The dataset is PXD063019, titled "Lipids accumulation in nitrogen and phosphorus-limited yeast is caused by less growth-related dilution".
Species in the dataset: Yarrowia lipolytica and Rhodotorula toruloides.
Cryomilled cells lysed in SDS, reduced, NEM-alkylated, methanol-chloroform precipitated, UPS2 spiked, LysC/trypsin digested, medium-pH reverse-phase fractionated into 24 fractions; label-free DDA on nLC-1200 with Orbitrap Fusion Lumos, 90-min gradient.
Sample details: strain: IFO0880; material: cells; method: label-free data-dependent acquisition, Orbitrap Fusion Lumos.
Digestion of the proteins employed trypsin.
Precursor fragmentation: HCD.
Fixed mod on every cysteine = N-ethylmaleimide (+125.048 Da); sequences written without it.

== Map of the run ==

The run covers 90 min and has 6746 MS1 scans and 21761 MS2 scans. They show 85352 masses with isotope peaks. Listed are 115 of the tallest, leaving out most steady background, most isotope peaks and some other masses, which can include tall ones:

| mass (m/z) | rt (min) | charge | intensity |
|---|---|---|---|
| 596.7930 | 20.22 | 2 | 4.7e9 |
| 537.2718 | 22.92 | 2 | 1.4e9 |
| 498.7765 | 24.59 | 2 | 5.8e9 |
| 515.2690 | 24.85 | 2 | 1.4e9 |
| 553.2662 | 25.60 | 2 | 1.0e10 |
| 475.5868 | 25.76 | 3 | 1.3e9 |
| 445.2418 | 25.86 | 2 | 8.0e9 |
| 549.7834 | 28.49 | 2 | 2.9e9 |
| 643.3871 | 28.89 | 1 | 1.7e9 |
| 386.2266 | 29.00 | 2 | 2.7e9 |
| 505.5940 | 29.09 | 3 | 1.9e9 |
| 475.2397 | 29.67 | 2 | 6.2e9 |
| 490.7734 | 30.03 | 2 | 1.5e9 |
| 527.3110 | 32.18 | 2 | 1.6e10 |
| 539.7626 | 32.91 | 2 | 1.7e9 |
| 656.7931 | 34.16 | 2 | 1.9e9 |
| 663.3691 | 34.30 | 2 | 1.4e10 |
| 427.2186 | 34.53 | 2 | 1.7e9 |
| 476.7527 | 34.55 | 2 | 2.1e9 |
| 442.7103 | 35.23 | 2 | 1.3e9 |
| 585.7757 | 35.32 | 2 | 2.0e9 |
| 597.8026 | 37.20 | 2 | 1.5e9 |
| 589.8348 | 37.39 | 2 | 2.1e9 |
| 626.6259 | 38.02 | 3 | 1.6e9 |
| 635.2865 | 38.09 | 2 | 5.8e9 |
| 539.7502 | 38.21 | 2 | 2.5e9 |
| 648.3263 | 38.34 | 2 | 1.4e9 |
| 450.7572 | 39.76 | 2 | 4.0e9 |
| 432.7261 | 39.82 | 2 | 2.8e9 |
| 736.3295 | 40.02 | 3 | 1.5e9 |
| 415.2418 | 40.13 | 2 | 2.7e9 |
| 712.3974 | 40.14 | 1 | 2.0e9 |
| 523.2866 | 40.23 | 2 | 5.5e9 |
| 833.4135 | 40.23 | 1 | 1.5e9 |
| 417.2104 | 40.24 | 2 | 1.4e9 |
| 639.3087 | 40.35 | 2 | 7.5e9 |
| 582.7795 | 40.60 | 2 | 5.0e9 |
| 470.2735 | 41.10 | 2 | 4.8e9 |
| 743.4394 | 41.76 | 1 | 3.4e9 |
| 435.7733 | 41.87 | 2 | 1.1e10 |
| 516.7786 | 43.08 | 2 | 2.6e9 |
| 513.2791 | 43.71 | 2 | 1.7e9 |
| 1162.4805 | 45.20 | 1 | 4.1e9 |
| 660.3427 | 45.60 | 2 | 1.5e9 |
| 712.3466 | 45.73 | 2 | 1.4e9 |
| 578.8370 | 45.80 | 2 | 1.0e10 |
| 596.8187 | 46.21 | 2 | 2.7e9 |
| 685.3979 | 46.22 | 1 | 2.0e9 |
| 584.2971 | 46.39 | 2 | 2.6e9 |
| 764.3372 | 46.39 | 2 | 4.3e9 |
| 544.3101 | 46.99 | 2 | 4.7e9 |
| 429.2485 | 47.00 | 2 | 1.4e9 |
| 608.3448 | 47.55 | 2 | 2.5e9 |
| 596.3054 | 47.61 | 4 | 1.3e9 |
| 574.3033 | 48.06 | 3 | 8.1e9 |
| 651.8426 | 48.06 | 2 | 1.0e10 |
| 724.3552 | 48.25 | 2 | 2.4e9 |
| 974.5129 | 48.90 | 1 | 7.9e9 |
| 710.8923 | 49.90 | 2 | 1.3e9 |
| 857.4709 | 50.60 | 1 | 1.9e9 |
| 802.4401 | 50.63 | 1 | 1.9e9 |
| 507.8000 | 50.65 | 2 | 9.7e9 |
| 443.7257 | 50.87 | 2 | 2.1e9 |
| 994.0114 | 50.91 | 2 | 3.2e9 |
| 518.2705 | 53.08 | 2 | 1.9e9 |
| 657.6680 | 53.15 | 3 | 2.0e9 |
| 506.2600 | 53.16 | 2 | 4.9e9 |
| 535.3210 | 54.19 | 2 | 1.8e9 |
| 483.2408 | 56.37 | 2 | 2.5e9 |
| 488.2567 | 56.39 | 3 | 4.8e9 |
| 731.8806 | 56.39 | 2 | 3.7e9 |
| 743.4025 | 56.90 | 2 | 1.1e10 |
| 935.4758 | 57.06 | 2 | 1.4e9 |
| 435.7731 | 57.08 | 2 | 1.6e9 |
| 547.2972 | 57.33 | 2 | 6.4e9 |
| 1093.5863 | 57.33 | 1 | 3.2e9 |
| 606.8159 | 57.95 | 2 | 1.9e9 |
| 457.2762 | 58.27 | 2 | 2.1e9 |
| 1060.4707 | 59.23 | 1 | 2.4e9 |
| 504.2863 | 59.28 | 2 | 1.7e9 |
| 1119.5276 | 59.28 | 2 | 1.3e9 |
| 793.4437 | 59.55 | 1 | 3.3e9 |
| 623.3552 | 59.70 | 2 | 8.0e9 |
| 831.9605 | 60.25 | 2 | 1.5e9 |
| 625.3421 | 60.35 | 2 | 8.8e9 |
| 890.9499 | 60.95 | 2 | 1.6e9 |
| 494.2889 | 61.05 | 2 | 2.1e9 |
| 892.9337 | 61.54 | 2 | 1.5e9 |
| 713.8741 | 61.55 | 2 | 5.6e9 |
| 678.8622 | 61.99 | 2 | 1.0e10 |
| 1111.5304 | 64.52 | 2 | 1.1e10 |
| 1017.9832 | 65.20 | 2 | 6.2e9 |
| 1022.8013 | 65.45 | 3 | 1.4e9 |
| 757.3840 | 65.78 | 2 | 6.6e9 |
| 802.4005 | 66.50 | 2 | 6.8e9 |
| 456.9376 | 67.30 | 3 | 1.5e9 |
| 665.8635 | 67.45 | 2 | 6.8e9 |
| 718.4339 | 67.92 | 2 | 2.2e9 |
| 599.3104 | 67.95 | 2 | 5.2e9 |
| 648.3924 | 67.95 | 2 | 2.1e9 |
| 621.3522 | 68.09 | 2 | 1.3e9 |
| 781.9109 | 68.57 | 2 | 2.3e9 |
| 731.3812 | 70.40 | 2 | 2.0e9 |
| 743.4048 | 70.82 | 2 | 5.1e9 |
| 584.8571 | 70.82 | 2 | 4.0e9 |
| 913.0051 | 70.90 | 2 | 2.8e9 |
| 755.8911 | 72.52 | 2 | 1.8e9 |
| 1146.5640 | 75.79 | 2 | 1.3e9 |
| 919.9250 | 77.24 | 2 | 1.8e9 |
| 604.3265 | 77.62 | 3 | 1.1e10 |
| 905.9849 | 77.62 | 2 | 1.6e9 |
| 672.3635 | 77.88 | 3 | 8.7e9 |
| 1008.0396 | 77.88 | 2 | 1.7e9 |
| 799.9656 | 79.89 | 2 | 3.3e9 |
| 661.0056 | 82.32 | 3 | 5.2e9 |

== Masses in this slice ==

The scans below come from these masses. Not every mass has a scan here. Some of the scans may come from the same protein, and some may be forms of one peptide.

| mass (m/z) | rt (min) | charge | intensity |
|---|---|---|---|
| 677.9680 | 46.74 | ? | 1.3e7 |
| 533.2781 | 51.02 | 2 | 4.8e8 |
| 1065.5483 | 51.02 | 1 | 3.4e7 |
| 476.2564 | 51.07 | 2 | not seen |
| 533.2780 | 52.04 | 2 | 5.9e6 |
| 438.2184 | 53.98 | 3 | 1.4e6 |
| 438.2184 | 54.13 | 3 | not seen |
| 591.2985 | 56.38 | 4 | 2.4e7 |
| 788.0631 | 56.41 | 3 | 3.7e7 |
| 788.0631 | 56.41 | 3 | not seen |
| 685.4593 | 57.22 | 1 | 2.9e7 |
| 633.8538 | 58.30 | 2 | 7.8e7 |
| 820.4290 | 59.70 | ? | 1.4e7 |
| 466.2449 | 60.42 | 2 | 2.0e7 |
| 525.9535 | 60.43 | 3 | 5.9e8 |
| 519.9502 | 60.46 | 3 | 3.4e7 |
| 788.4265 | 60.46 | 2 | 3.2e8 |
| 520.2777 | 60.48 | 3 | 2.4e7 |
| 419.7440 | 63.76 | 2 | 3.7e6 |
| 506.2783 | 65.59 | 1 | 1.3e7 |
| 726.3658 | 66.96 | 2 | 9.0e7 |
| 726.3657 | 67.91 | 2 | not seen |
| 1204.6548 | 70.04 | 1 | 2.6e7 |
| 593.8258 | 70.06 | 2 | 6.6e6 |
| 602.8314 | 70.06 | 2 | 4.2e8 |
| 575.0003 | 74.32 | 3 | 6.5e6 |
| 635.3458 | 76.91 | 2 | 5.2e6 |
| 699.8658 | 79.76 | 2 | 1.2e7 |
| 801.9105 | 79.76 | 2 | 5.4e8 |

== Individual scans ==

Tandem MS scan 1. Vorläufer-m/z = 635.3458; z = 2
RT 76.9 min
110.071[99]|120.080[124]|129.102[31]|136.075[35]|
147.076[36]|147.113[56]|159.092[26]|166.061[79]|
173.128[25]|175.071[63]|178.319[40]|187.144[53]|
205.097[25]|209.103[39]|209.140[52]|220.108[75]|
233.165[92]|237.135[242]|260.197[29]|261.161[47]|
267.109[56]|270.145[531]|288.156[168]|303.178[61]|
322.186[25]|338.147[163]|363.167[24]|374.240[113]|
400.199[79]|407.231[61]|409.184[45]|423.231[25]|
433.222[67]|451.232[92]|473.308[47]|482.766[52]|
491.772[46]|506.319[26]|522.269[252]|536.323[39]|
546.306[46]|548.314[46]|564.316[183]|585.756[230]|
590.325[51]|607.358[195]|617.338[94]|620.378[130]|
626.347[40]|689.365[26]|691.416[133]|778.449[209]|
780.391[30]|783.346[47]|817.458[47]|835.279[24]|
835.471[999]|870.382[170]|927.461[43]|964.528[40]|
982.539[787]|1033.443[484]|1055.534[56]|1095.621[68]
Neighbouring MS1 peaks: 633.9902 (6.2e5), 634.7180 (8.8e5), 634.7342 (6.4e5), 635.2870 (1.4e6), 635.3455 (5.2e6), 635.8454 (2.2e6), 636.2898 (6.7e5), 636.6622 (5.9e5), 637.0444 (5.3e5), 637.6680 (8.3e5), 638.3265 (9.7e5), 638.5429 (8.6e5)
Peak assignments: 120.08 = immonium F, 129.10 = y1-H2O, 147.08 = a2, 147.11 = y1, 175.07 = b2, 205.10 = internal-FG, 233.17 = internal-LF-CO, 260.20 = y2, 261.16 = internal-LF, 270.15 = b3-H2O, 288.16 = b3, 363.17 = internal-FGSA, 374.24 = y3, 473.31 = y4, 482.77 = y9-H2O^2, 491.77 = y9^2, 548.31 = y10^2, 620.38 = y5, 626.35 = prec-H2O^2, 691.42 = y6, 778.45 = y7, 817.46 = y8-H2O, 835.47 = y8, 964.53 = y9-H2O, 982.54 = y9, 1095.62 = y10
Candidate: SSLFGSAFVNLK - confident, 99%
Source protein: ubiquitinyl hydrolase 1 (FGENESH: predicted gene_3.166, A0A0K3C824)
Looks chimeric with: VHYSSMFDAGR (2+), giving 237.14 = b2, 303.18 = y3, 400.20 = b3, 783.35 = y7, 870.38 = y8, 1033.44 = y9

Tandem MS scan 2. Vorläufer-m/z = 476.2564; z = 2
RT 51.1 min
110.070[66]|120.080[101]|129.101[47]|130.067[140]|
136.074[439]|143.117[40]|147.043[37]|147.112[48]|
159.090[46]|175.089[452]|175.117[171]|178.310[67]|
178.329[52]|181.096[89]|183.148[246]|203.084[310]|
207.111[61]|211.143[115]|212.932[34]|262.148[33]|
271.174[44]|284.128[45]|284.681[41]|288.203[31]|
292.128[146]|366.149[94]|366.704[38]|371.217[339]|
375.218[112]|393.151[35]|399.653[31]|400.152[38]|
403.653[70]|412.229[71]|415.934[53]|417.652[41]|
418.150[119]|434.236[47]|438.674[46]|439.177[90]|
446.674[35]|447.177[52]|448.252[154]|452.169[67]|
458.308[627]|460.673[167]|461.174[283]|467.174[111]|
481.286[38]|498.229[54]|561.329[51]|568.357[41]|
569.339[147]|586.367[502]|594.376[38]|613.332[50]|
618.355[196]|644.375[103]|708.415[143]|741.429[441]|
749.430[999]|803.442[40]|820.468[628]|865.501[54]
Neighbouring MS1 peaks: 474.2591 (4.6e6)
Peak assignments: 136.07 = immonium Y, 175.09 = a2, 175.12 = y1, 203.08 = b2, 271.17 = y2-NH3, 288.20 = y2, 292.13 = internal-YQ, 366.15 = b3, 366.70 = y6-NH3^2, 375.22 = y6^2, 458.31 = y4, 569.34 = y5-NH3, 586.37 = y5, 749.43 = y6, 803.44 = y7-NH3, 820.47 = y7
Candidate: MAYQGLLR - confident, 99%
Source protein: leucine--tRNA ligase (FGENESH: predicted gene_12.68, A0A0K3CMW6)

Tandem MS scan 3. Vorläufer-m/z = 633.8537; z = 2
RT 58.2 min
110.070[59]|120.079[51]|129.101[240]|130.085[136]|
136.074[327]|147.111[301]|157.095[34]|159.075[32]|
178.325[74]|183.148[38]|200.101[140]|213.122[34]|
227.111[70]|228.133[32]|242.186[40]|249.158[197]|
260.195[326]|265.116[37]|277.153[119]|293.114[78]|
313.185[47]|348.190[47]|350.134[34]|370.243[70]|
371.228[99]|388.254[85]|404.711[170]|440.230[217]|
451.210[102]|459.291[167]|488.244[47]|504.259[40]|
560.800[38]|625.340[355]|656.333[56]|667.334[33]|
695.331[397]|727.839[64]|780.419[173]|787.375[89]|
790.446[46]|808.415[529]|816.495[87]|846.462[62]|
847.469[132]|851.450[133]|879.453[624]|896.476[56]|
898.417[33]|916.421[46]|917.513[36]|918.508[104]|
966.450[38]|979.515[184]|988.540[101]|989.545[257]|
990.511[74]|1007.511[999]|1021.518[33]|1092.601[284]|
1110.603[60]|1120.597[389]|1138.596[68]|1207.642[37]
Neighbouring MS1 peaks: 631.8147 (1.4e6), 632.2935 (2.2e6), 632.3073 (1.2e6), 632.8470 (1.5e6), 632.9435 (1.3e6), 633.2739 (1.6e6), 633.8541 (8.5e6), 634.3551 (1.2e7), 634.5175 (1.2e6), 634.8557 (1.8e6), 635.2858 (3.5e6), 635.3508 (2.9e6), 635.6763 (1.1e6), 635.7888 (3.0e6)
Peak assignments: 120.08 = immonium F, 129.10 = y1-H2O, 130.09 = y1-NH3, 136.07 = immonium Y, 147.11 = y1, 200.10 = internal-AQ, 242.19 = y2-H2O, 260.20 = y2, 313.19 = internal-IAQ, 370.24 = y3-H2O, 371.23 = y3-NH3, 388.25 = y3, 404.71 = b6^2, 440.23 = b7^2, 451.21 = b3, 459.29 = y4, 504.26 = b8^2, 560.80 = b9^2, 625.34 = prec-NH3^2, 667.33 = a5, 695.33 = b5, 780.42 = a6, 808.42 = b6, 816.50 = y7, 879.45 = b7, 979.52 = a8, 1007.51 = b8, 1092.60 = a9, 1110.60 = y9, 1120.60 = b9
Candidate: RYMPFIAQLK - confident, 99%
Source protein: leucine--tRNA ligase (FGENESH: predicted gene_12.68, A0A0K3CMW6)

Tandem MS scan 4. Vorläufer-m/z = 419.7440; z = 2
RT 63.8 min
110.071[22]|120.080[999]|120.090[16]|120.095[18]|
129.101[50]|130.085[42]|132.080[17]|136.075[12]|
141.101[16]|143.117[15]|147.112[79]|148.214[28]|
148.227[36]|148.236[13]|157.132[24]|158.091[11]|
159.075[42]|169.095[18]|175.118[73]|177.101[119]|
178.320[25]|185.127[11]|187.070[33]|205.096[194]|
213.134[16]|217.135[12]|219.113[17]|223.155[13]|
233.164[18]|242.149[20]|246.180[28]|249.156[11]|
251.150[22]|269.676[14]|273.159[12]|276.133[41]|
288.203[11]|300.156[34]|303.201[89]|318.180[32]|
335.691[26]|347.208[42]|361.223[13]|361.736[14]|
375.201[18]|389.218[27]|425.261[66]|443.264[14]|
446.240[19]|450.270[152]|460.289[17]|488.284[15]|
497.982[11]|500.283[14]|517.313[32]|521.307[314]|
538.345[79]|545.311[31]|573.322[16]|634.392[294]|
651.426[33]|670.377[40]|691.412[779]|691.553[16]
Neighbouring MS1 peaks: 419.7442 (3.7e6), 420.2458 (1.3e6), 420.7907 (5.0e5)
Peak assignments: 120.08 = immonium F, 129.10 = y1-H2O, 130.09 = y1-NH3, 147.11 = y1, 157.13 = internal-LA-CO, 177.10 = a2, 185.13 = internal-LA, 205.10 = b2, 219.11 = internal-AF, 242.15 = internal-GLA, 246.18 = y2, 276.13 = internal-AFG, 303.20 = y3, 318.18 = b3, 361.22 = a4, 375.20 = internal-AFGV, 389.22 = b4, 450.27 = y4, 521.31 = y5, 634.39 = y6, 691.41 = y7
Candidate: FGLAFGVK - confident, 99%
Source protein: RHTO0S02e08086g1_1 (RHTO0S_02e08086g, A0A061AH29)

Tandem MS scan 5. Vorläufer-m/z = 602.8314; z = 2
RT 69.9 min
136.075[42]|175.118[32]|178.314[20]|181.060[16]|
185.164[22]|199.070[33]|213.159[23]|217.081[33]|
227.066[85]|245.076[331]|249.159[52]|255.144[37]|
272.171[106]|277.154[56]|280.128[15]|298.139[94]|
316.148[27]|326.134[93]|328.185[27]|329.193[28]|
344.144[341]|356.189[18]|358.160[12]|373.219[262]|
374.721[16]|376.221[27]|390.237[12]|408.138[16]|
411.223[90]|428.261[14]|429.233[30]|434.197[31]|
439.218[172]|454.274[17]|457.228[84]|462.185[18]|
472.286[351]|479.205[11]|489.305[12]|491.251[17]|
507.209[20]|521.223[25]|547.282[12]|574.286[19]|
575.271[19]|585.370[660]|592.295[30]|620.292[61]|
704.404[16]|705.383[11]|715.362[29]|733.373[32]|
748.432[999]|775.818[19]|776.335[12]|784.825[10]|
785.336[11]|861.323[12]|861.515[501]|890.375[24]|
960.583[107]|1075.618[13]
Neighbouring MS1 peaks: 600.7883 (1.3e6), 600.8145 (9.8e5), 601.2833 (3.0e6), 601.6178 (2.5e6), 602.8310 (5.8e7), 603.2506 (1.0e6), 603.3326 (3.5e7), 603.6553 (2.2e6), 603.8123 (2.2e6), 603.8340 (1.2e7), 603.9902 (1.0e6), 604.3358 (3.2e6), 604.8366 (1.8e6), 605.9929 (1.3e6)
Peak assignments: 136.08 = immonium Y, 175.12 = y1, 185.16 = internal-VL-CO, 213.16 = internal-VL, 217.08 = a2, 227.07 = b2-H2O, 245.08 = b2, 249.16 = internal-LY-CO, 255.14 = y2-NH3, 272.17 = y2, 277.15 = internal-LY, 316.15 = a3, 326.13 = b3-H2O, 328.19 = internal-DVL, 344.14 = b3, 356.19 = y3-NH3, 373.22 = y3, 374.72 = y6^2, 376.22 = internal-VLY, 390.24 = internal-LYL, 429.23 = a4, 439.22 = b4-H2O, 454.27 = y4-H2O, 457.23 = b4, 472.29 = y4, 489.31 = internal-VLYL, 491.25 = internal-DVLY, 585.37 = y5, 592.30 = a5, 620.29 = b5, 705.38 = a6, 715.36 = b6-H2O, 733.37 = b6, 748.43 = y6, 861.52 = y7, 960.58 = y8, 1075.62 = y9
Candidate: EDVLYLVTPR - confident, 99%
Source protein: leucine--tRNA ligase (FGENESH: predicted gene_12.68, A0A0K3CMW6)

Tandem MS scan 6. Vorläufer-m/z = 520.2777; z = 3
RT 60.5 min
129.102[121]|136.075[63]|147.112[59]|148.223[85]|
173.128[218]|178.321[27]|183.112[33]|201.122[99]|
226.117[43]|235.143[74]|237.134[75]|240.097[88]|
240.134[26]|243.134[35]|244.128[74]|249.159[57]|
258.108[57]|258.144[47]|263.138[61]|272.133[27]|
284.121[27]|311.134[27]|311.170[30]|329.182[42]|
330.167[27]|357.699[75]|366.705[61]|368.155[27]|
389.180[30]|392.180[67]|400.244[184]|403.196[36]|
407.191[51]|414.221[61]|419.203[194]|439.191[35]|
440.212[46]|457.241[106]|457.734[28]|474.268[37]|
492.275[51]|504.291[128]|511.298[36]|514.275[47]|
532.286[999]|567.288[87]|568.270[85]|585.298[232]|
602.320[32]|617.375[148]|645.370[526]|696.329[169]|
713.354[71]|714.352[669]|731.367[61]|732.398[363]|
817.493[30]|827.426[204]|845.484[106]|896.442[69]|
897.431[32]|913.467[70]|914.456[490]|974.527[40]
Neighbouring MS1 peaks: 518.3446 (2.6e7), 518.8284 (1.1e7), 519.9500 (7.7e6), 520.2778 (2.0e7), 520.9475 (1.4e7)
Peak assignments: 129.10 = y1-H2O, 147.11 = y1, 173.13 = internal-IS-CO, 183.11 = internal-IS-H2O, 201.12 = internal-IS, 240.10 = internal-EQ-H2O, 240.13 = y2-H2O, 243.13 = internal-LE, 258.11 = internal-EQ, 258.14 = y2, 272.13 = b2, 311.13 = internal-QAQ[-17.0265], 311.17 = y3-H2O, 329.18 = y3, 330.17 = internal-SLE, 357.70 = b6-H2O^2, 366.71 = b6^2, 414.22 = y7^2, 419.20 = b3, 439.19 = internal-QQAQ[-17.0265], 440.21 = y4-NH3, 457.24 = y4, 457.73 = y8^2, 504.29 = a4, 514.28 = y9^2, 532.29 = b4, 568.27 = y5-NH3, 585.30 = y5, 617.38 = a5, 645.37 = b5, 696.33 = y6-H2O, 732.40 = b6, 817.49 = a7, 827.43 = y7, 845.48 = b7, 896.44 = y8-H2O, 897.43 = y8-NH3, 914.46 = y8, 974.53 = b8
Candidate: RDFLISLEQQAQ[-17.0265]K - leaning, 75% or another sequence or form - doubtful, 25%
Source protein: leucine--tRNA ligase (FGENESH: predicted gene_12.68, A0A0K3CMW6), if the peptide is right

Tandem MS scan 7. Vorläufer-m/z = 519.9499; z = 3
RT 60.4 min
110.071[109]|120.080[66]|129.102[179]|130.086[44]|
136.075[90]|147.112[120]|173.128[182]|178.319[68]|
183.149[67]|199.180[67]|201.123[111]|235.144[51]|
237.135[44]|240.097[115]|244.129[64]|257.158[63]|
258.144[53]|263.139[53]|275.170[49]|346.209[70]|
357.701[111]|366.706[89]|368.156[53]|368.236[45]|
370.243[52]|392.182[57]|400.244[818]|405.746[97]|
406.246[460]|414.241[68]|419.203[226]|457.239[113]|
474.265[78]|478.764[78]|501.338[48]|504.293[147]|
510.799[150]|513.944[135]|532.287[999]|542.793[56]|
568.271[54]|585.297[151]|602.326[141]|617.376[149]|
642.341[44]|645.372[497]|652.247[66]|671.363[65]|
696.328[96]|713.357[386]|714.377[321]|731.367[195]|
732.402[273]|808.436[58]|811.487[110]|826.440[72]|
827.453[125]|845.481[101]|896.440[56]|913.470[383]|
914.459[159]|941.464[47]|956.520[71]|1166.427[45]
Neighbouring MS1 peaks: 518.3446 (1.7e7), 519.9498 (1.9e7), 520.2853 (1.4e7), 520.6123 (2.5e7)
Peak assignments: 120.08 = immonium F, 129.10 = y1-H2O, 130.09 = y1-NH3, 147.11 = y1, 173.13 = internal-IS-CO, 201.12 = internal-IS, 240.10 = internal-E[-18.0106]Q, 257.16 = y2-H2O, 258.14 = y2-NH3, 275.17 = y2, 346.21 = y3, 357.70 = b6-H2O^2, 366.71 = b6^2, 368.16 = internal-E[-18.0106]QQ, 414.24 = b7-H2O^2, 419.20 = b3, 457.24 = y8^2, 474.27 = y4, 478.76 = b8^2, 504.29 = a4, 513.94 = prec-H2O^3, 532.29 = b4, 542.79 = b9^2, 585.30 = y5-NH3, 602.33 = y5, 617.38 = a5, 642.34 = b11^2, 645.37 = b5, 696.33 = y6-NH3, 713.36 = y6, 732.40 = b6, 808.44 = y7-H2O, 826.44 = y7, 845.48 = b7, 896.44 = y8-NH3, 913.47 = y8, 956.52 = b8
Candidate: RDFLISLE[-18.0106]QQAQK - fairly confident, 85% or another sequence or form - doubtful, 15%
Source protein: leucine--tRNA ligase (FGENESH: predicted gene_12.68, A0A0K3CMW6)

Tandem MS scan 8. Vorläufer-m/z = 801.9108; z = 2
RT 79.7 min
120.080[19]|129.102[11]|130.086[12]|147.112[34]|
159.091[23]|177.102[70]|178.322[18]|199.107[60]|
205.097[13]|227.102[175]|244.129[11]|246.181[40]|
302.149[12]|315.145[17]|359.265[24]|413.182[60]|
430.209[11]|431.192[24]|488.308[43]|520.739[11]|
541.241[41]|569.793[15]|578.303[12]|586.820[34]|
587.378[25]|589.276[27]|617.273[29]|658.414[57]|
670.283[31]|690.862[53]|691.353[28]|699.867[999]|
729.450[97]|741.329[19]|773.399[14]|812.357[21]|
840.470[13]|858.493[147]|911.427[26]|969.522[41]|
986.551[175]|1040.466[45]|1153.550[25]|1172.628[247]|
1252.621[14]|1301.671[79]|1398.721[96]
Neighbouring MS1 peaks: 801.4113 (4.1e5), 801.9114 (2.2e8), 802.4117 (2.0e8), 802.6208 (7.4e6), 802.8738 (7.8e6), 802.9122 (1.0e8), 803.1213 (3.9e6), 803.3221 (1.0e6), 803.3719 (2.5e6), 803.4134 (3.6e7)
Peak assignments: 120.08 = immonium F, 129.10 = y1-H2O, 130.09 = y1-NH3, 147.11 = y1, 159.09 = immonium W, 177.10 = a2, 199.11 = internal-PE-CO, 205.10 = b2, 227.10 = internal-PE, 246.18 = y2, 302.15 = b3, 315.15 = internal-WQ, 359.27 = y3, 413.18 = b4-H2O, 431.19 = b4, 488.31 = y4, 541.24 = internal-PEWQ, 578.30 = y10-NH3^2, 586.82 = y10^2, 587.38 = y5, 589.28 = a5, 617.27 = b5, 658.41 = y6, 670.28 = internal-PEWQE, 690.86 = y12-H2O^2, 691.35 = y12-NH3^2, 699.87 = y12^2, 729.45 = y7, 773.40 = y13^2, 858.49 = y8, 969.52 = y9-NH3, 986.55 = y9, 1172.63 = y10, 1301.67 = y11, 1398.72 = y12
Candidate: GFPEWQEAAVEIVK - confident, 99%
Source protein: leucine--tRNA ligase (FGENESH: predicted gene_12.68, A0A0K3CMW6)

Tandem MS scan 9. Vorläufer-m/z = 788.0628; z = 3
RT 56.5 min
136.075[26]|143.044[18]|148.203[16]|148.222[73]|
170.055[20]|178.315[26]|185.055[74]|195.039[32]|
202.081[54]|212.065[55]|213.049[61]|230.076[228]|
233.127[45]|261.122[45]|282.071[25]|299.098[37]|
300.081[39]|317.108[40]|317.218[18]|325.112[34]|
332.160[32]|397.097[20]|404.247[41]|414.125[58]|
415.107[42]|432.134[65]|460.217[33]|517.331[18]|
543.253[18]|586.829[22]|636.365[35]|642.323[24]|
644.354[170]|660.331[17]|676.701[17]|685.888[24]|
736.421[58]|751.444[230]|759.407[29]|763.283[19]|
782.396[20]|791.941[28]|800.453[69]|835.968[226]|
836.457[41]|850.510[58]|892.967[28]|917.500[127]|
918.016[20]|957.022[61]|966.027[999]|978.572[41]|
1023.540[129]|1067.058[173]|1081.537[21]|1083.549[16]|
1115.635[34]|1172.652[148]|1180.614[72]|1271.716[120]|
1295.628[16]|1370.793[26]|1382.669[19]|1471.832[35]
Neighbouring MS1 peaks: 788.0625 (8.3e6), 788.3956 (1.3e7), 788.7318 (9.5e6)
Peak assignments: 136.08 = immonium Y, 202.08 = a2, 212.07 = b2-H2O, 213.05 = b2-NH3, 230.08 = b2, 233.13 = internal-PY-CO, 261.12 = internal-PY, 299.10 = b3-H2O, 300.08 = b3-NH3, 317.11 = b3, 317.22 = y3, 332.16 = internal-PYA, 404.25 = y4, 414.13 = b4-H2O, 415.11 = b4-NH3, 432.13 = b4, 460.22 = internal-PYAQ, 517.33 = y5, 586.83 = y11^2, 636.37 = y12^2, 660.33 = internal-PYAQTV, 685.89 = y13^2, 736.42 = y14^2, 751.44 = y7, 763.28 = b7, 782.40 = prec-NH3^3, 791.94 = y15-NH3^2, 800.45 = y15^2, 835.97 = y16^2, 850.51 = y8, 917.50 = y17^2, 957.02 = y18-H2O^2, 966.03 = y18^2, 978.57 = y9, 1023.54 = y19^2, 1067.06 = y20^2, 1115.64 = y10, 1172.65 = y11, 1271.72 = y12, 1370.79 = y13, 1471.83 = y14
Candidate: DNSDPYAQTVVGHQVPHLSGLK - confident, 99%
Source protein: RHTO0S02e08086g1_1 (RHTO0S_02e08086g, A0A061AH29)

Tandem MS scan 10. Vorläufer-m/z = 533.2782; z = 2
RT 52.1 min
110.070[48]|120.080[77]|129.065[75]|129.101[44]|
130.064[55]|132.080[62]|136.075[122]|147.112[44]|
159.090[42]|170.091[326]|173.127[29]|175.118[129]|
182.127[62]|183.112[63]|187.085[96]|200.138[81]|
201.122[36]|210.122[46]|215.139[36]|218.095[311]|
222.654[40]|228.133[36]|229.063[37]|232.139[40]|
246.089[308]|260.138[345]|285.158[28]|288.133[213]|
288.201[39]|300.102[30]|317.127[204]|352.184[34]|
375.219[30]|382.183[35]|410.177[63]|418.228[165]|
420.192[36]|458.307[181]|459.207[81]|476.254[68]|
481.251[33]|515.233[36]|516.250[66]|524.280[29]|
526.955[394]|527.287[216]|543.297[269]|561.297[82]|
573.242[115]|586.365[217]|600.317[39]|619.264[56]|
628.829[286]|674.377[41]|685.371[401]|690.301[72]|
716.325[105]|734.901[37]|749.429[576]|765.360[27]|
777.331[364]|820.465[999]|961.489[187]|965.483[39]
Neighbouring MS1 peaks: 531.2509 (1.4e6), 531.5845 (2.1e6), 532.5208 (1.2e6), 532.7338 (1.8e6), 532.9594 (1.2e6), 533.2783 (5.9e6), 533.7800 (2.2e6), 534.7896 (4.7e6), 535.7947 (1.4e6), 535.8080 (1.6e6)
Relative to scan 2, the neutral mass is about 114.04 Da heavier. Shared peaks include scan 2's y1, y2, y4, y5, y6, y6^2 and y7. Moved by the same mass: that scan's b2 to 317.13 (b3 here).
Peak assignments: 136.08 = immonium Y, 175.12 = y1, 218.10 = a2, 229.06 = b2-NH3, 246.09 = b2, 288.20 = y2, 300.10 = b3-NH3, 317.13 = b3, 375.22 = y6^2, 458.31 = y4, 476.25 = y8^2, 586.37 = y5, 749.43 = y6, 820.47 = y7
Candidate: NMAYQGLLR - confident, 99%
Source protein: leucine--tRNA ligase (FGENESH: predicted gene_12.68, A0A0K3CMW6)

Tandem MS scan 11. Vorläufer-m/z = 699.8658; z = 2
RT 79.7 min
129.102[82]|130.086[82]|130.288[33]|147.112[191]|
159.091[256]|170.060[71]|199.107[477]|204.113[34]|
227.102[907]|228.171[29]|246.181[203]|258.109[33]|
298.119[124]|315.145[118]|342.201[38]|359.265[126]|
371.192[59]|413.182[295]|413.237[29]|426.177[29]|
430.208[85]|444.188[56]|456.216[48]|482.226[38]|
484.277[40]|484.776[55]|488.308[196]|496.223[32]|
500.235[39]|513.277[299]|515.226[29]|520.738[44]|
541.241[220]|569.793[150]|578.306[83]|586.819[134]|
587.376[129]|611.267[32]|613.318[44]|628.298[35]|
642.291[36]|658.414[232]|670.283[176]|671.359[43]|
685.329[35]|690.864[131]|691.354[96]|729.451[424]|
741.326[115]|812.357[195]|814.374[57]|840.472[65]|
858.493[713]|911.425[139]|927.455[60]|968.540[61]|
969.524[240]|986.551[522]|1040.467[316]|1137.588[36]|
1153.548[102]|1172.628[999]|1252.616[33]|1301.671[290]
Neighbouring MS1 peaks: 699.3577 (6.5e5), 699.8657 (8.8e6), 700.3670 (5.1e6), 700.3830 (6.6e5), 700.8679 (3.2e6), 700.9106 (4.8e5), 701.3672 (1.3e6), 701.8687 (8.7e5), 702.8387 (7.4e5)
Against scan 8, the neutral mass is about 204.09 Da lighter. The two peak together, so the shorter may have broken off the longer in the ion source. The peaks in common include that scan's y5, y6, y7, y8, y9, y10, y10^2 and y11. Shifted by that mass: that scan's b4 to 227.10 (b2 here), b5 to 413.18 (b3 here).
Peak assignments: 129.10 = y1-H2O, 130.09 = y1-NH3, 147.11 = y1, 159.09 = immonium W, 199.11 = a2, 227.10 = b2, 228.17 = y2-H2O, 246.18 = y2, 258.11 = internal-QE, 315.15 = internal-WQ, 342.20 = internal-VEI, 359.27 = y3, 371.19 = internal-EAAV, 413.18 = b3, 413.24 = internal-AVEI, 426.18 = internal-EWQ-H2O, 444.19 = internal-EWQ, 484.78 = y9-H2O^2, 488.31 = y4, 515.23 = internal-WQEA, 541.24 = b4, 578.31 = y10-NH3^2, 586.82 = y10^2, 587.38 = y5, 642.29 = a5, 658.41 = y6, 670.28 = b5, 690.86 = prec-H2O^2, 691.35 = prec-NH3^2, 729.45 = y7, 741.33 = b6, 812.36 = b7, 858.49 = y8, 911.43 = b8, 968.54 = y9-H2O, 969.52 = y9-NH3, 986.55 = y9, 1040.47 = b9, 1153.55 = b10, 1172.63 = y10, 1252.62 = b11, 1301.67 = y11
Candidate: PEWQEAAVEIVK - confident, 99%
Source protein: leucine--tRNA ligase (FGENESH: predicted gene_12.68, A0A0K3CMW6)

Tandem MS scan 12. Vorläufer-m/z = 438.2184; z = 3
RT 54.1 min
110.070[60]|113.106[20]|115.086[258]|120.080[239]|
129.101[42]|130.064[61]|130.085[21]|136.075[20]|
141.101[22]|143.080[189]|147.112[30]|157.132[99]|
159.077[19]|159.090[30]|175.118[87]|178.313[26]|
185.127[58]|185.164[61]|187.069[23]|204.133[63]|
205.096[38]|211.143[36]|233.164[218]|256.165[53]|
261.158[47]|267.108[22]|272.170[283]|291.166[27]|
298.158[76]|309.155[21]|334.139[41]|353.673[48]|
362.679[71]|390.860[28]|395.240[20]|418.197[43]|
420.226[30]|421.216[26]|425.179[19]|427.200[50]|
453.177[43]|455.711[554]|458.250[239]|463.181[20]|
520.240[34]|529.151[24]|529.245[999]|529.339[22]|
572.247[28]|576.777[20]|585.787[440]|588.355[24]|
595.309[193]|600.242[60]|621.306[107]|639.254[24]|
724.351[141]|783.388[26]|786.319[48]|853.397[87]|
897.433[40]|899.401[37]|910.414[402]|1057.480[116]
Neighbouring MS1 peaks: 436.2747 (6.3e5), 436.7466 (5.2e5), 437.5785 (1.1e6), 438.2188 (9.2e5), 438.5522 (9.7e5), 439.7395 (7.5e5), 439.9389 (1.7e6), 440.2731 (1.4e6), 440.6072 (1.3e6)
Peak assignments: 110.07 = immonium H, 115.09 = a2, 120.08 = immonium F, 143.08 = b2, 157.13 = internal-AL-CO, 159.08 = internal-GE-CO, 159.09 = immonium W, 175.12 = y1, 185.13 = internal-AL, 187.07 = internal-GE, 205.10 = internal-FG, 233.16 = internal-LF-CO, 256.17 = b3, 261.16 = internal-LF, 267.11 = internal-EH, 272.17 = y2, 298.16 = y4^2, 334.14 = internal-FGE, 353.67 = y5-H2O^2, 362.68 = y5^2, 390.86 = y9^3, 418.20 = y6-H2O^2, 427.20 = y6^2, 455.71 = y7^2, 458.25 = y3, 463.18 = internal-FGEE, 520.24 = y8-H2O^2, 529.25 = y8^2, 576.78 = y9-H2O^2, 585.79 = y9^2, 595.31 = y4, 621.31 = y10^2, 724.35 = y5, 853.40 = y6, 910.41 = y7, 1057.48 = y8
Candidate: AALFGEEHWPR - confident, 99%
Source protein: leucine--tRNA ligase (FGENESH: predicted gene_12.68, A0A0K3CMW6)

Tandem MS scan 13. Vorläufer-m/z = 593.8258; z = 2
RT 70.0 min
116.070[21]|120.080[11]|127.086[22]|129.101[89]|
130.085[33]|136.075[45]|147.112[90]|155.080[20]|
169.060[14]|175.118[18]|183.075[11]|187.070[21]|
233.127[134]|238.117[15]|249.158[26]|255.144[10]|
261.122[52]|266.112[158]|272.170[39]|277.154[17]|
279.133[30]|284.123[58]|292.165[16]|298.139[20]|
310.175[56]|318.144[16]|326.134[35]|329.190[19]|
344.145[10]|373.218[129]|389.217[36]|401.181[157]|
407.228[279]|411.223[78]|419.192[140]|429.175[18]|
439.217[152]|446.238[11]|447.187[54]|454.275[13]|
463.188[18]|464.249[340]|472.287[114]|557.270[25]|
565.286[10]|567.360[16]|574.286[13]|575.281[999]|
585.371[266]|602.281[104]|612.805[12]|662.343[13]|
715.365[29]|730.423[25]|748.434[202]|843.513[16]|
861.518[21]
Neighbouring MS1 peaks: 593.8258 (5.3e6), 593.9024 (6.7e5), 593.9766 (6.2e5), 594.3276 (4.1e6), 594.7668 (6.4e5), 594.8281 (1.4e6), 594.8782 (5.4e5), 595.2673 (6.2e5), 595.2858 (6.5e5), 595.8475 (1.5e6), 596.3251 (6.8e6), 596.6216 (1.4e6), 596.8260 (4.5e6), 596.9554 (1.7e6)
Compared with scan 5, this peptide measures about 18.01 Da lighter. Shared peaks include that scan's y1, y2, y3, y4, y5, y6 and y7. Moved by the same mass: that scan's b3 to 326.13, b4 to 439.22, b5 to 602.28, b6 to 715.37.
Peak assignments: 136.08 = immonium Y, 175.12 = y1, 255.14 = y2-NH3, 272.17 = y2, 298.14 = a3, 326.13 = b3, 373.22 = y3, 411.22 = a4, 439.22 = b4, 454.28 = y4-H2O, 472.29 = y4, 567.36 = y5-H2O, 574.29 = a5, 585.37 = y5, 602.28 = b5, 715.37 = b6, 730.42 = y6-H2O, 748.43 = y6, 843.51 = y7-H2O, 861.52 = y7
Candidate: [-18.0106]-EDVLYLVTPR - leaning, 75% or another sequence or form - doubtful, 25%
Source protein: leucine--tRNA ligase (FGENESH: predicted gene_12.68, A0A0K3CMW6), if the peptide is right

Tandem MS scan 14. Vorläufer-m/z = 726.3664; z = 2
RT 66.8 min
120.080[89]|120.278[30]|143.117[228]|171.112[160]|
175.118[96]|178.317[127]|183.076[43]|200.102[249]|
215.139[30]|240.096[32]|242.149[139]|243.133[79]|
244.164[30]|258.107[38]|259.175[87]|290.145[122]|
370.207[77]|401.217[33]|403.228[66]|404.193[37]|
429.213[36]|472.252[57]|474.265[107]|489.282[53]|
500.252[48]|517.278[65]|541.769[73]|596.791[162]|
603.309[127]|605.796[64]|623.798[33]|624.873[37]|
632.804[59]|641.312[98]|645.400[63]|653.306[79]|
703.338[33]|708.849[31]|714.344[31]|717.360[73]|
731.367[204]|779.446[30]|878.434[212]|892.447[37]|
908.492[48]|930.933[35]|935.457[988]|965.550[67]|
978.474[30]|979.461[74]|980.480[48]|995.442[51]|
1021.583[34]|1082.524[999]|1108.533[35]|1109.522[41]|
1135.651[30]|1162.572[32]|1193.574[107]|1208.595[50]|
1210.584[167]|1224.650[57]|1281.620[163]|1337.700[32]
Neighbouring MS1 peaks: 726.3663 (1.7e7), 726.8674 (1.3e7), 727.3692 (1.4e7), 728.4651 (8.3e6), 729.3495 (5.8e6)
Peak assignments: 120.08 = immonium F, 143.12 = a2, 171.11 = b2, 175.12 = y1, 200.10 = internal-AQ, 240.10 = internal-QE-H2O, 242.15 = b3, 258.11 = internal-QE, 290.15 = y2, 370.21 = b4, 403.23 = y3, 404.19 = internal-AQFG, 474.27 = y4, 489.28 = a5, 500.25 = b5-NH3, 517.28 = b5, 541.77 = y9^2, 596.79 = y10-H2O^2, 603.31 = y5, 605.80 = y10^2, 632.80 = y11-NH3^2, 641.31 = y11^2, 714.34 = y6-NH3, 717.36 = prec-H2O^2, 731.37 = y6, 878.43 = y7, 935.46 = y8, 978.47 = b9, 1082.52 = y9, 1210.58 = y10, 1281.62 = y11
Candidate: GIAQFGFQEAIDR - confident, 99%
Source protein: leucine--tRNA ligase (FGENESH: predicted gene_12.68, A0A0K3CMW6)

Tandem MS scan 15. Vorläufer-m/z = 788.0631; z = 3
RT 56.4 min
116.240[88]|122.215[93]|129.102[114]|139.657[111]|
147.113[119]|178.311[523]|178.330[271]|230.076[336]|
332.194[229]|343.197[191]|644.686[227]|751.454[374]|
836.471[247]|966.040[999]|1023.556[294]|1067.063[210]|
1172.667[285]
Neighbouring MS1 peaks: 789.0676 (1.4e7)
The same precursor as scan 9 and at about the same time. The peaks in common include that scan's b2, y7, y11, y18^2, y19^2 and y20^2.
Peak assignments: 147.11 = y1, 230.08 = b2, 751.45 = y7, 966.04 = y18^2, 1023.56 = y19^2, 1067.06 = y20^2, 1172.67 = y11
Candidate: DNSDPYAQTVVGHQVPHLSGLK - fairly confident, 90%
Source protein: RHTO0S02e08086g1_1 (RHTO0S_02e08086g, A0A061AH29)

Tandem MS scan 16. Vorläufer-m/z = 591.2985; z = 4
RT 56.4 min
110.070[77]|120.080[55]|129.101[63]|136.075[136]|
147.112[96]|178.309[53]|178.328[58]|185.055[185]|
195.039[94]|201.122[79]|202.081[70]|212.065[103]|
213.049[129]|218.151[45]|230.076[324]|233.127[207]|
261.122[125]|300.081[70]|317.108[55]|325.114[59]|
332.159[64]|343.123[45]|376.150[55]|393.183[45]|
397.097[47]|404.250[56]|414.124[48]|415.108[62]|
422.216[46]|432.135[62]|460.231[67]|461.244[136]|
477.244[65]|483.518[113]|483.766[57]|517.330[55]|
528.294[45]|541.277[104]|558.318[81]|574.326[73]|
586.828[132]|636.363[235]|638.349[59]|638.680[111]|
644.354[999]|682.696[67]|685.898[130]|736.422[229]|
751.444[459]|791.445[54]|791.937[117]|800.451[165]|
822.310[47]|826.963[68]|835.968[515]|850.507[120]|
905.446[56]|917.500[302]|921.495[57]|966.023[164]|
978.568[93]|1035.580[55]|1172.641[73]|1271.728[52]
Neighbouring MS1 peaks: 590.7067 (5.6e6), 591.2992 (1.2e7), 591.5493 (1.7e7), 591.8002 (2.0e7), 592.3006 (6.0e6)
Same neutral mass as scan 9, at another charge and at about the same time. Shared peaks include that scan's y12, y12^2, y13^2, y14^2, y15^2, y16^2, y17^2 and y18^2.
Peak assignments: 110.07 = immonium H, 129.10 = y1-H2O, 136.08 = immonium Y, 147.11 = y1, 201.12 = internal-TV, 202.08 = a2, 212.07 = b2-H2O, 213.05 = b2-NH3, 230.08 = b2, 233.13 = internal-PY-CO, 261.12 = internal-PY, 300.08 = b3-NH3, 317.11 = b3, 332.16 = internal-PYA, 376.15 = internal-DPY, 404.25 = y4, 414.12 = b4-H2O, 415.11 = b4-NH3, 422.22 = internal-VGHQ, 432.14 = b4, 517.33 = y5, 558.32 = y10^2, 586.83 = y11^2, 636.36 = y12^2, 644.35 = y18^3, 682.70 = y19^3, 685.90 = y13^2, 736.42 = y14^2, 751.44 = y7, 791.45 = y15-H2O^2, 791.94 = y15-NH3^2, 800.45 = y15^2, 826.96 = y16-H2O^2, 835.97 = y16^2, 850.51 = y8, 917.50 = y17^2, 966.02 = y18^2, 978.57 = y9, 1172.64 = y11, 1271.73 = y12
Candidate: DNSDPYAQTVVGHQVPHLSGLK - confident, 99%
Source protein: RHTO0S02e08086g1_1 (RHTO0S_02e08086g, A0A061AH29)

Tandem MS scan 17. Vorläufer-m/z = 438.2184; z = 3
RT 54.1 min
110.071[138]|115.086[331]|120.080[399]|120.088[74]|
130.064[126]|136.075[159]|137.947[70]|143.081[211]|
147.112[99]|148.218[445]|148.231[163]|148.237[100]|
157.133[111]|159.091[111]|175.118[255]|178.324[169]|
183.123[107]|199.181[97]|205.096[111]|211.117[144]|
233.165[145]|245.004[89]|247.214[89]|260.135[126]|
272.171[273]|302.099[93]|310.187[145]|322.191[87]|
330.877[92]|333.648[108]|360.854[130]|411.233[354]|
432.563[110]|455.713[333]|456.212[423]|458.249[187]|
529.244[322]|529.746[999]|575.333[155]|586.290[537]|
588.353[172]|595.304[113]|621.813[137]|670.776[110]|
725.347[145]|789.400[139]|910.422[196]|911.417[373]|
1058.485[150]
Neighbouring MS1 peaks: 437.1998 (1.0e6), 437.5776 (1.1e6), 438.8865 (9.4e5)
Same precursor as scan 12 and at about the same time. The peaks in common include that scan's b2, y1, y2, y3, y4, y7, y7^2 and y8^2.
Peak assignments: 110.07 = immonium H, 115.09 = a2, 120.08 = immonium F, 143.08 = b2, 159.09 = immonium W, 175.12 = y1, 272.17 = y2, 455.71 = y7^2, 458.25 = y3, 529.24 = y8^2, 595.30 = y4, 910.42 = y7
Candidate: AALFGEEHWPR - confident, 99%
Source protein: leucine--tRNA ligase (FGENESH: predicted gene_12.68, A0A0K3CMW6)

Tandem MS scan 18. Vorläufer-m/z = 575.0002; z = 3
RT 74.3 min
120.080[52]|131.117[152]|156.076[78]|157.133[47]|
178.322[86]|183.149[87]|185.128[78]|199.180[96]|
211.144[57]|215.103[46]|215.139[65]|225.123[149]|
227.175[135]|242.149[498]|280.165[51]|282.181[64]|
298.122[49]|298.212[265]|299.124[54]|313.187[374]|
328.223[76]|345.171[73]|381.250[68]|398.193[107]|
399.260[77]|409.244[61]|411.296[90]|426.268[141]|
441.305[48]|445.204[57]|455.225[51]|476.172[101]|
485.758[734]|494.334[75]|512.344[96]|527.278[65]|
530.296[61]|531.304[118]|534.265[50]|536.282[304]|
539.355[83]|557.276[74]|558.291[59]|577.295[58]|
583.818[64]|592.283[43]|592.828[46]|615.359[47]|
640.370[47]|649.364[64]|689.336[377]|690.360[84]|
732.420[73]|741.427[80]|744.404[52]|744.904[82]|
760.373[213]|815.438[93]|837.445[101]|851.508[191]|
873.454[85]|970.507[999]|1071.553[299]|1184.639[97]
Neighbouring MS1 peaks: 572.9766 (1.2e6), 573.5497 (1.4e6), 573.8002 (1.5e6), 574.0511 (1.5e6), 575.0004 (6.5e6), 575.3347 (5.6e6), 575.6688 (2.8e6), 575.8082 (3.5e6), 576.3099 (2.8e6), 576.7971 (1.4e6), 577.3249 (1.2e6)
Peak assignments: 156.08 = y1, 157.13 = internal-AL-CO, 183.15 = internal-PI-CO, 185.13 = internal-AL, 199.18 = internal-LL-CO, 211.14 = internal-PI, 215.14 = internal-LT, 225.12 = b2-NH3, 227.18 = internal-LL, 242.15 = b2, 282.18 = internal-PIA, 298.21 = internal-ALL, 313.19 = b3, 328.22 = internal-LLT, 345.17 = y6^2, 409.24 = b4-NH3, 411.30 = internal-ALLL, 426.27 = b4, 441.31 = internal-LLLT, 455.23 = y4, 485.76 = y9^2, 527.28 = y10-H2O^2, 534.27 = internal-PHVAE, 536.28 = y10^2, 539.36 = b5, 583.82 = y11-H2O^2, 592.28 = y5, 592.83 = y11^2, 615.36 = internal-PIAPHV, 649.36 = y12^2, 689.34 = y6, 732.42 = y14-H2O^2, 741.43 = y14^2, 760.37 = y7, 873.45 = y8, 970.51 = y9, 1071.55 = y10, 1184.64 = y11
Candidate: IQALLLTPIAPHVAEH - confident, 99%
Source protein: leucine--tRNA ligase (FGENESH: predicted gene_12.68, A0A0K3CMW6)

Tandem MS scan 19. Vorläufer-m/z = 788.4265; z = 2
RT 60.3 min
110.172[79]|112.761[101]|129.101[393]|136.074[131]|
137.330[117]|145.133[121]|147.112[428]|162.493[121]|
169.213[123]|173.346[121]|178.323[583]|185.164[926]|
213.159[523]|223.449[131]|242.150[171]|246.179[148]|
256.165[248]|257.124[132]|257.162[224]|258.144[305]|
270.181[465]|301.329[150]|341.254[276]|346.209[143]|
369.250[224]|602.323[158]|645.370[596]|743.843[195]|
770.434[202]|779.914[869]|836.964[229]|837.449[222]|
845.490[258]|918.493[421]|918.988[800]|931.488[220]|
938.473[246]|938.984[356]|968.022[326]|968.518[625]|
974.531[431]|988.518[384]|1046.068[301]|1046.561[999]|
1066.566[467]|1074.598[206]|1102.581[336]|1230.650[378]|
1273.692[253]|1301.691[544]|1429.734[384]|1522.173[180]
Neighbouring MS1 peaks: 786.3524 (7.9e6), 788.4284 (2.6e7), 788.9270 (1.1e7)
Relative to scan 7, the neutral mass is about 18.01 Da heavier. Recurring here: scan 7's b5, b7, y1, y3 and y5. Shifted by that mass: that scan's b8 to 974.53, y8 to 931.49.
Peak assignments: 129.10 = y1-H2O, 147.11 = y1, 257.16 = y2-H2O, 258.14 = y2-NH3, 346.21 = y3, 602.32 = y5, 645.37 = b5, 779.91 = prec-NH3^2, 845.49 = b7, 931.49 = y8, 974.53 = b8, 1074.60 = a9, 1102.58 = b9, 1230.65 = b10, 1273.69 = a11, 1301.69 = b11, 1429.73 = b12
Candidate: RDFLISLEQQAQK - confident, 99%
Source protein: leucine--tRNA ligase (FGENESH: predicted gene_12.68, A0A0K3CMW6)

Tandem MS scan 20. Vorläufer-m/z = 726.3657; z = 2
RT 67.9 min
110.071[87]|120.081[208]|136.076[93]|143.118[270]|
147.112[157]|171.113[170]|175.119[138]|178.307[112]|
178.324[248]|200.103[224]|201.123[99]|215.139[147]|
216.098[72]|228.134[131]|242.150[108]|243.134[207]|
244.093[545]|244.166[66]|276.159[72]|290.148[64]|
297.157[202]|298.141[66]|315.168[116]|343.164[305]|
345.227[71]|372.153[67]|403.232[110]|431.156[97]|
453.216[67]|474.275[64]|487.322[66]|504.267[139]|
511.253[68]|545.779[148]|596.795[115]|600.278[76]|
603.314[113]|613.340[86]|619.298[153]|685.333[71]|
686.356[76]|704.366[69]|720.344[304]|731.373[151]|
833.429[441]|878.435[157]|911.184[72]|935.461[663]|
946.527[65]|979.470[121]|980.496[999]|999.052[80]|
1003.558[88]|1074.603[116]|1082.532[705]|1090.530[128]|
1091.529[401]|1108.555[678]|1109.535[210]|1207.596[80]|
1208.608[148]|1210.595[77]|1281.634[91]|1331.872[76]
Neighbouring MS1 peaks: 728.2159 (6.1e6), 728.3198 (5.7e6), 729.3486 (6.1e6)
The same precursor as scan 14. Recurring here: that scan's y4, y5, y6, y7, y8, y9, y10 and y11.
Peak assignments: 120.08 = immonium F, 143.12 = a2, 171.11 = b2, 175.12 = y1, 242.15 = b3, 290.15 = y2, 403.23 = y3, 474.28 = y4, 596.80 = y10-H2O^2, 603.31 = y5, 731.37 = y6, 878.44 = y7, 935.46 = y8, 1082.53 = y9, 1210.60 = y10, 1281.63 = y11
Candidate: GIAQFGFQEAIDR - confident, 99%
Source protein: leucine--tRNA ligase (FGENESH: predicted gene_12.68, A0A0K3CMW6)

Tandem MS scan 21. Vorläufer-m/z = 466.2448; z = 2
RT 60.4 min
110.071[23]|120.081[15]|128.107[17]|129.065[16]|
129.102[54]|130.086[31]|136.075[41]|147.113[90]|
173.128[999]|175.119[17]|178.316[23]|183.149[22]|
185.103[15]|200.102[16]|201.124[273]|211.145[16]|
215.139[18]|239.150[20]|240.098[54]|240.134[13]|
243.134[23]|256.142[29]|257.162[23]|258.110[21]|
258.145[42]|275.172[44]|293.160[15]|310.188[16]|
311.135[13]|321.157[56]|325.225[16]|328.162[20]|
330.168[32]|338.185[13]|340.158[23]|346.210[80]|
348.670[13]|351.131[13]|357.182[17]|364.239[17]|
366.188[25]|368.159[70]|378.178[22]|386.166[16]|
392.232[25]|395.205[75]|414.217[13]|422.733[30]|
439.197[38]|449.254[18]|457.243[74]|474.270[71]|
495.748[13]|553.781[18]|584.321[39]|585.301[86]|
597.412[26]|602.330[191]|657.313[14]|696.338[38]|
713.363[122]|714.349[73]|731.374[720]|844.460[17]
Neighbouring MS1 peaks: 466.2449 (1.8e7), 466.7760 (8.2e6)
Against scan 19, the neutral mass is about 644.36 Da lighter. Recurring here: scan 19's y1, y3 and y5. Moved by the same mass: scan 19's b7 to 201.12 (b2 here), b8 to 330.17 (b3 here), b11 to 657.31 (b6 here).
Peak assignments: 129.10 = y1-H2O, 130.09 = y1-NH3, 147.11 = y1, 173.13 = a2, 200.10 = internal-QA, 201.12 = b2, 215.14 = internal-LE-CO, 240.10 = internal-EQ-H2O, 243.13 = internal-LE, 257.16 = y2-H2O, 258.11 = internal-EQ, 258.15 = y2-NH3, 275.17 = y2, 328.16 = internal-QQA, 330.17 = b3, 346.21 = y3, 357.18 = y6-H2O^2, 366.19 = y6^2, 368.16 = internal-EQQ-H2O, 386.17 = internal-EQQ, 414.22 = y7-NH3^2, 422.73 = y7^2, 457.24 = prec-H2O^2, 474.27 = y4, 585.30 = y5-NH3, 602.33 = y5, 657.31 = b6, 713.36 = y6-H2O, 714.35 = y6-NH3, 731.37 = y6, 844.46 = y7
Candidate: SLEQQAQK - confident, 99%
Source protein: leucine--tRNA ligase (FGENESH: predicted gene_12.68, A0A0K3CMW6)

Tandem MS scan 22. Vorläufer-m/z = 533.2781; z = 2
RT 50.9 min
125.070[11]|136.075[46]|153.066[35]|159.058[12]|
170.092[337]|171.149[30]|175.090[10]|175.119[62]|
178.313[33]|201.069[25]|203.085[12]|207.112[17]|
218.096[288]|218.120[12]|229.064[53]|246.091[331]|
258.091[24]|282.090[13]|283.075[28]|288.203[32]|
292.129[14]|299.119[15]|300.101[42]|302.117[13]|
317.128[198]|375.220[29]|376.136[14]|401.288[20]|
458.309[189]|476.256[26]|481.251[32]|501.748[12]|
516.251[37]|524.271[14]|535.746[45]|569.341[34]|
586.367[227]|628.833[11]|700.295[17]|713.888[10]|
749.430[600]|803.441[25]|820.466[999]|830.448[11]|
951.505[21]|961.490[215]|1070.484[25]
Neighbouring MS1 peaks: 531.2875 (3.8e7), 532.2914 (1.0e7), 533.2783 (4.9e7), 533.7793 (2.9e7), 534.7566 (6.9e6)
The same precursor as scan 10. Shared peaks include that scan's y1, y2, y4, y5, y6, y6^2, y7 and y8^2.
Peak assignments: 136.08 = immonium Y, 175.09 = internal-MA-CO, 175.12 = y1, 203.09 = internal-MA, 218.10 = a2, 229.06 = b2-NH3, 246.09 = b2, 288.20 = y2, 292.13 = internal-YQ, 299.12 = b3-H2O, 300.10 = b3-NH3, 317.13 = b3, 375.22 = y6^2, 401.29 = y3, 458.31 = y4, 476.26 = y8^2, 524.27 = prec-H2O^2, 569.34 = y5-NH3, 586.37 = y5, 749.43 = y6, 803.44 = y7-NH3, 820.47 = y7, 951.51 = y8
Candidate: NMAYQGLLR - confident, 99%
Source protein: leucine--tRNA ligase (FGENESH: predicted gene_12.68, A0A0K3CMW6)

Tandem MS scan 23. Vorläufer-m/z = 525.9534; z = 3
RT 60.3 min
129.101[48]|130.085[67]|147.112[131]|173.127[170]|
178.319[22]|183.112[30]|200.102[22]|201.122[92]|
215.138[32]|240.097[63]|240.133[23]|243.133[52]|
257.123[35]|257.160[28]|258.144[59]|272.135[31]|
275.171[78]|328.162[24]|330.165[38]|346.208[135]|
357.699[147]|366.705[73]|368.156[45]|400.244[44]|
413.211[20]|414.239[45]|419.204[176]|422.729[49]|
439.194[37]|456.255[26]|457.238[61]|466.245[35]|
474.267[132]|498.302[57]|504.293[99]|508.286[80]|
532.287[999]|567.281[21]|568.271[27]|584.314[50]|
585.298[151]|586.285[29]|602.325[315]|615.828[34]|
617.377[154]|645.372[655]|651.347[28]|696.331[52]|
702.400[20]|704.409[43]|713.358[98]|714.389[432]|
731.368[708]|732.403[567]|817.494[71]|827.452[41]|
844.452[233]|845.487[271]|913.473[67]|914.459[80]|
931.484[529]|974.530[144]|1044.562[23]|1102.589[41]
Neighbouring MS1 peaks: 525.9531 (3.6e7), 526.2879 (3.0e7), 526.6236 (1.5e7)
The same neutral mass as scan 19, in a different charge state and at about the same time. Shared peaks include that scan's b5, b7, b8, b9, y1, y3, y5 and y8.
Peak assignments: 129.10 = y1-H2O, 130.09 = y1-NH3, 147.11 = y1, 173.13 = internal-IS-CO, 183.11 = internal-IS-H2O, 200.10 = internal-QA, 201.12 = internal-IS, 215.14 = internal-LE-CO, 243.13 = internal-LE, 257.12 = internal-QQ, 257.16 = y2-H2O, 258.14 = y2-NH3, 272.14 = b2, 275.17 = y2, 328.16 = internal-QQA, 330.17 = internal-SLE, 346.21 = y3, 357.70 = b6-H2O^2, 366.71 = b6^2, 414.24 = b7-H2O^2, 419.20 = b3, 422.73 = y7^2, 456.26 = y4-H2O, 457.24 = y4-NH3, 466.25 = y8^2, 474.27 = y4, 504.29 = a4, 532.29 = b4, 585.30 = y5-NH3, 602.33 = y5, 615.83 = b10^2, 617.38 = a5, 645.37 = b5, 651.35 = b11^2, 704.41 = a6, 713.36 = y6-H2O, 714.39 = b6-H2O, 731.37 = y6, 732.40 = b6, 817.49 = a7, 844.45 = y7, 845.49 = b7, 913.47 = y8-H2O, 914.46 = y8-NH3, 931.48 = y8, 974.53 = b8, 1044.56 = y9, 1102.59 = b9
Candidate: RDFLISLEQQAQK - confident, 99%
Source protein: leucine--tRNA ligase (FGENESH: predicted gene_12.68, A0A0K3CMW6)

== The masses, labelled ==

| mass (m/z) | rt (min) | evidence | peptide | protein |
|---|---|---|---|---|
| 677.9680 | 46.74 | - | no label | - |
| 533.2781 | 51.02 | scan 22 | NMAYQGLLR | leucine--tRNA ligase (A0A0K3CMW6) |
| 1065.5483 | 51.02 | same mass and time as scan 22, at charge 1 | NMAYQGLLR | leucine--tRNA ligase (A0A0K3CMW6) |
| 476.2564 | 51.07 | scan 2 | MAYQGLLR | leucine--tRNA ligase (A0A0K3CMW6) |
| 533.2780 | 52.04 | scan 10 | NMAYQGLLR | leucine--tRNA ligase (A0A0K3CMW6) |
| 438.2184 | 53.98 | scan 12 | AALFGEEHWPR | leucine--tRNA ligase (A0A0K3CMW6) |
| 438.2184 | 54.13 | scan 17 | AALFGEEHWPR | leucine--tRNA ligase (A0A0K3CMW6) |
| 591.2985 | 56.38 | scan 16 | DNSDPYAQTVVGHQVPHLSGLK | RHTO0S02e08086g1_1 (A0A061AH29) |
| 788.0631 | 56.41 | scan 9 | DNSDPYAQTVVGHQVPHLSGLK | RHTO0S02e08086g1_1 (A0A061AH29) |
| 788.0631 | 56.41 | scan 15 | DNSDPYAQTVVGHQVPHLSGLK | RHTO0S02e08086g1_1 (A0A061AH29) |
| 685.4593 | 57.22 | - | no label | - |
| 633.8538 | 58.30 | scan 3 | RYMPFIAQLK | leucine--tRNA ligase (A0A0K3CMW6) |
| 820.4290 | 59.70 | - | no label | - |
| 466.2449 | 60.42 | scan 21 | SLEQQAQK | leucine--tRNA ligase (A0A0K3CMW6) |
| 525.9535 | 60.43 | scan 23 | RDFLISLEQQAQK | leucine--tRNA ligase (A0A0K3CMW6) |
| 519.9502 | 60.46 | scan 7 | RDFLISLE[-18.0106]QQAQK | leucine--tRNA ligase (A0A0K3CMW6) |
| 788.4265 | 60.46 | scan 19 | RDFLISLEQQAQK | leucine--tRNA ligase (A0A0K3CMW6) |
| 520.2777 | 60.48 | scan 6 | RDFLISLEQQAQ[-17.0265]K (uncertain) | leucine--tRNA ligase (A0A0K3CMW6), if the peptide is right |
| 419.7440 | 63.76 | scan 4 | FGLAFGVK | RHTO0S02e08086g1_1 (A0A061AH29) |
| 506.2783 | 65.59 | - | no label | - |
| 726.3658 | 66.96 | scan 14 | GIAQFGFQEAIDR | leucine--tRNA ligase (A0A0K3CMW6) |
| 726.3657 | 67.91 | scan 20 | GIAQFGFQEAIDR | leucine--tRNA ligase (A0A0K3CMW6) |
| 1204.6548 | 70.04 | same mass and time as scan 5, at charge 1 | EDVLYLVTPR | leucine--tRNA ligase (A0A0K3CMW6) |
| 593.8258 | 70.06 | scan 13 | [-18.0106]-EDVLYLVTPR (uncertain) | leucine--tRNA ligase (A0A0K3CMW6), if the peptide is right |
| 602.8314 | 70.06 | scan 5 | EDVLYLVTPR | leucine--tRNA ligase (A0A0K3CMW6) |
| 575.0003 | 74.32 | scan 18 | IQALLLTPIAPHVAEH | leucine--tRNA ligase (A0A0K3CMW6) |
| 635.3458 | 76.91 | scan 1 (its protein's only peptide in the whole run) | SSLFGSAFVNLK | ubiquitinyl hydrolase 1 (A0A0K3C824) (rests on one peptide) |
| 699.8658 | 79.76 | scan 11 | PEWQEAAVEIVK | leucine--tRNA ligase (A0A0K3CMW6) |
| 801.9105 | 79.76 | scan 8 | GFPEWQEAAVEIVK | leucine--tRNA ligase (A0A0K3CMW6) |

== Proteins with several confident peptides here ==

- Scans 2, 3, 5, 7, 8, 10, 11, 12, 14, 17, 18, 19, 20, 21, 22 and 23: 11 peptides of leucine--tRNA ligase (FGENESH: predicted gene_12.68, A0A0K3CMW6). These scans cover residues 26-38, 371-380, 384-392, 737-747, 902-917, 994-1007, 1034-1043 and 1045-1057 of its 1120 residues. Scans 6 and 13 may belong here too.
- Scans 4, 9, 15 and 16: 2 peptides of RHTO0S02e08086g1_1 (RHTO0S_02e08086g, A0A061AH29). These scans cover residues 720-741 and 1167-1174 of its 1500 residues.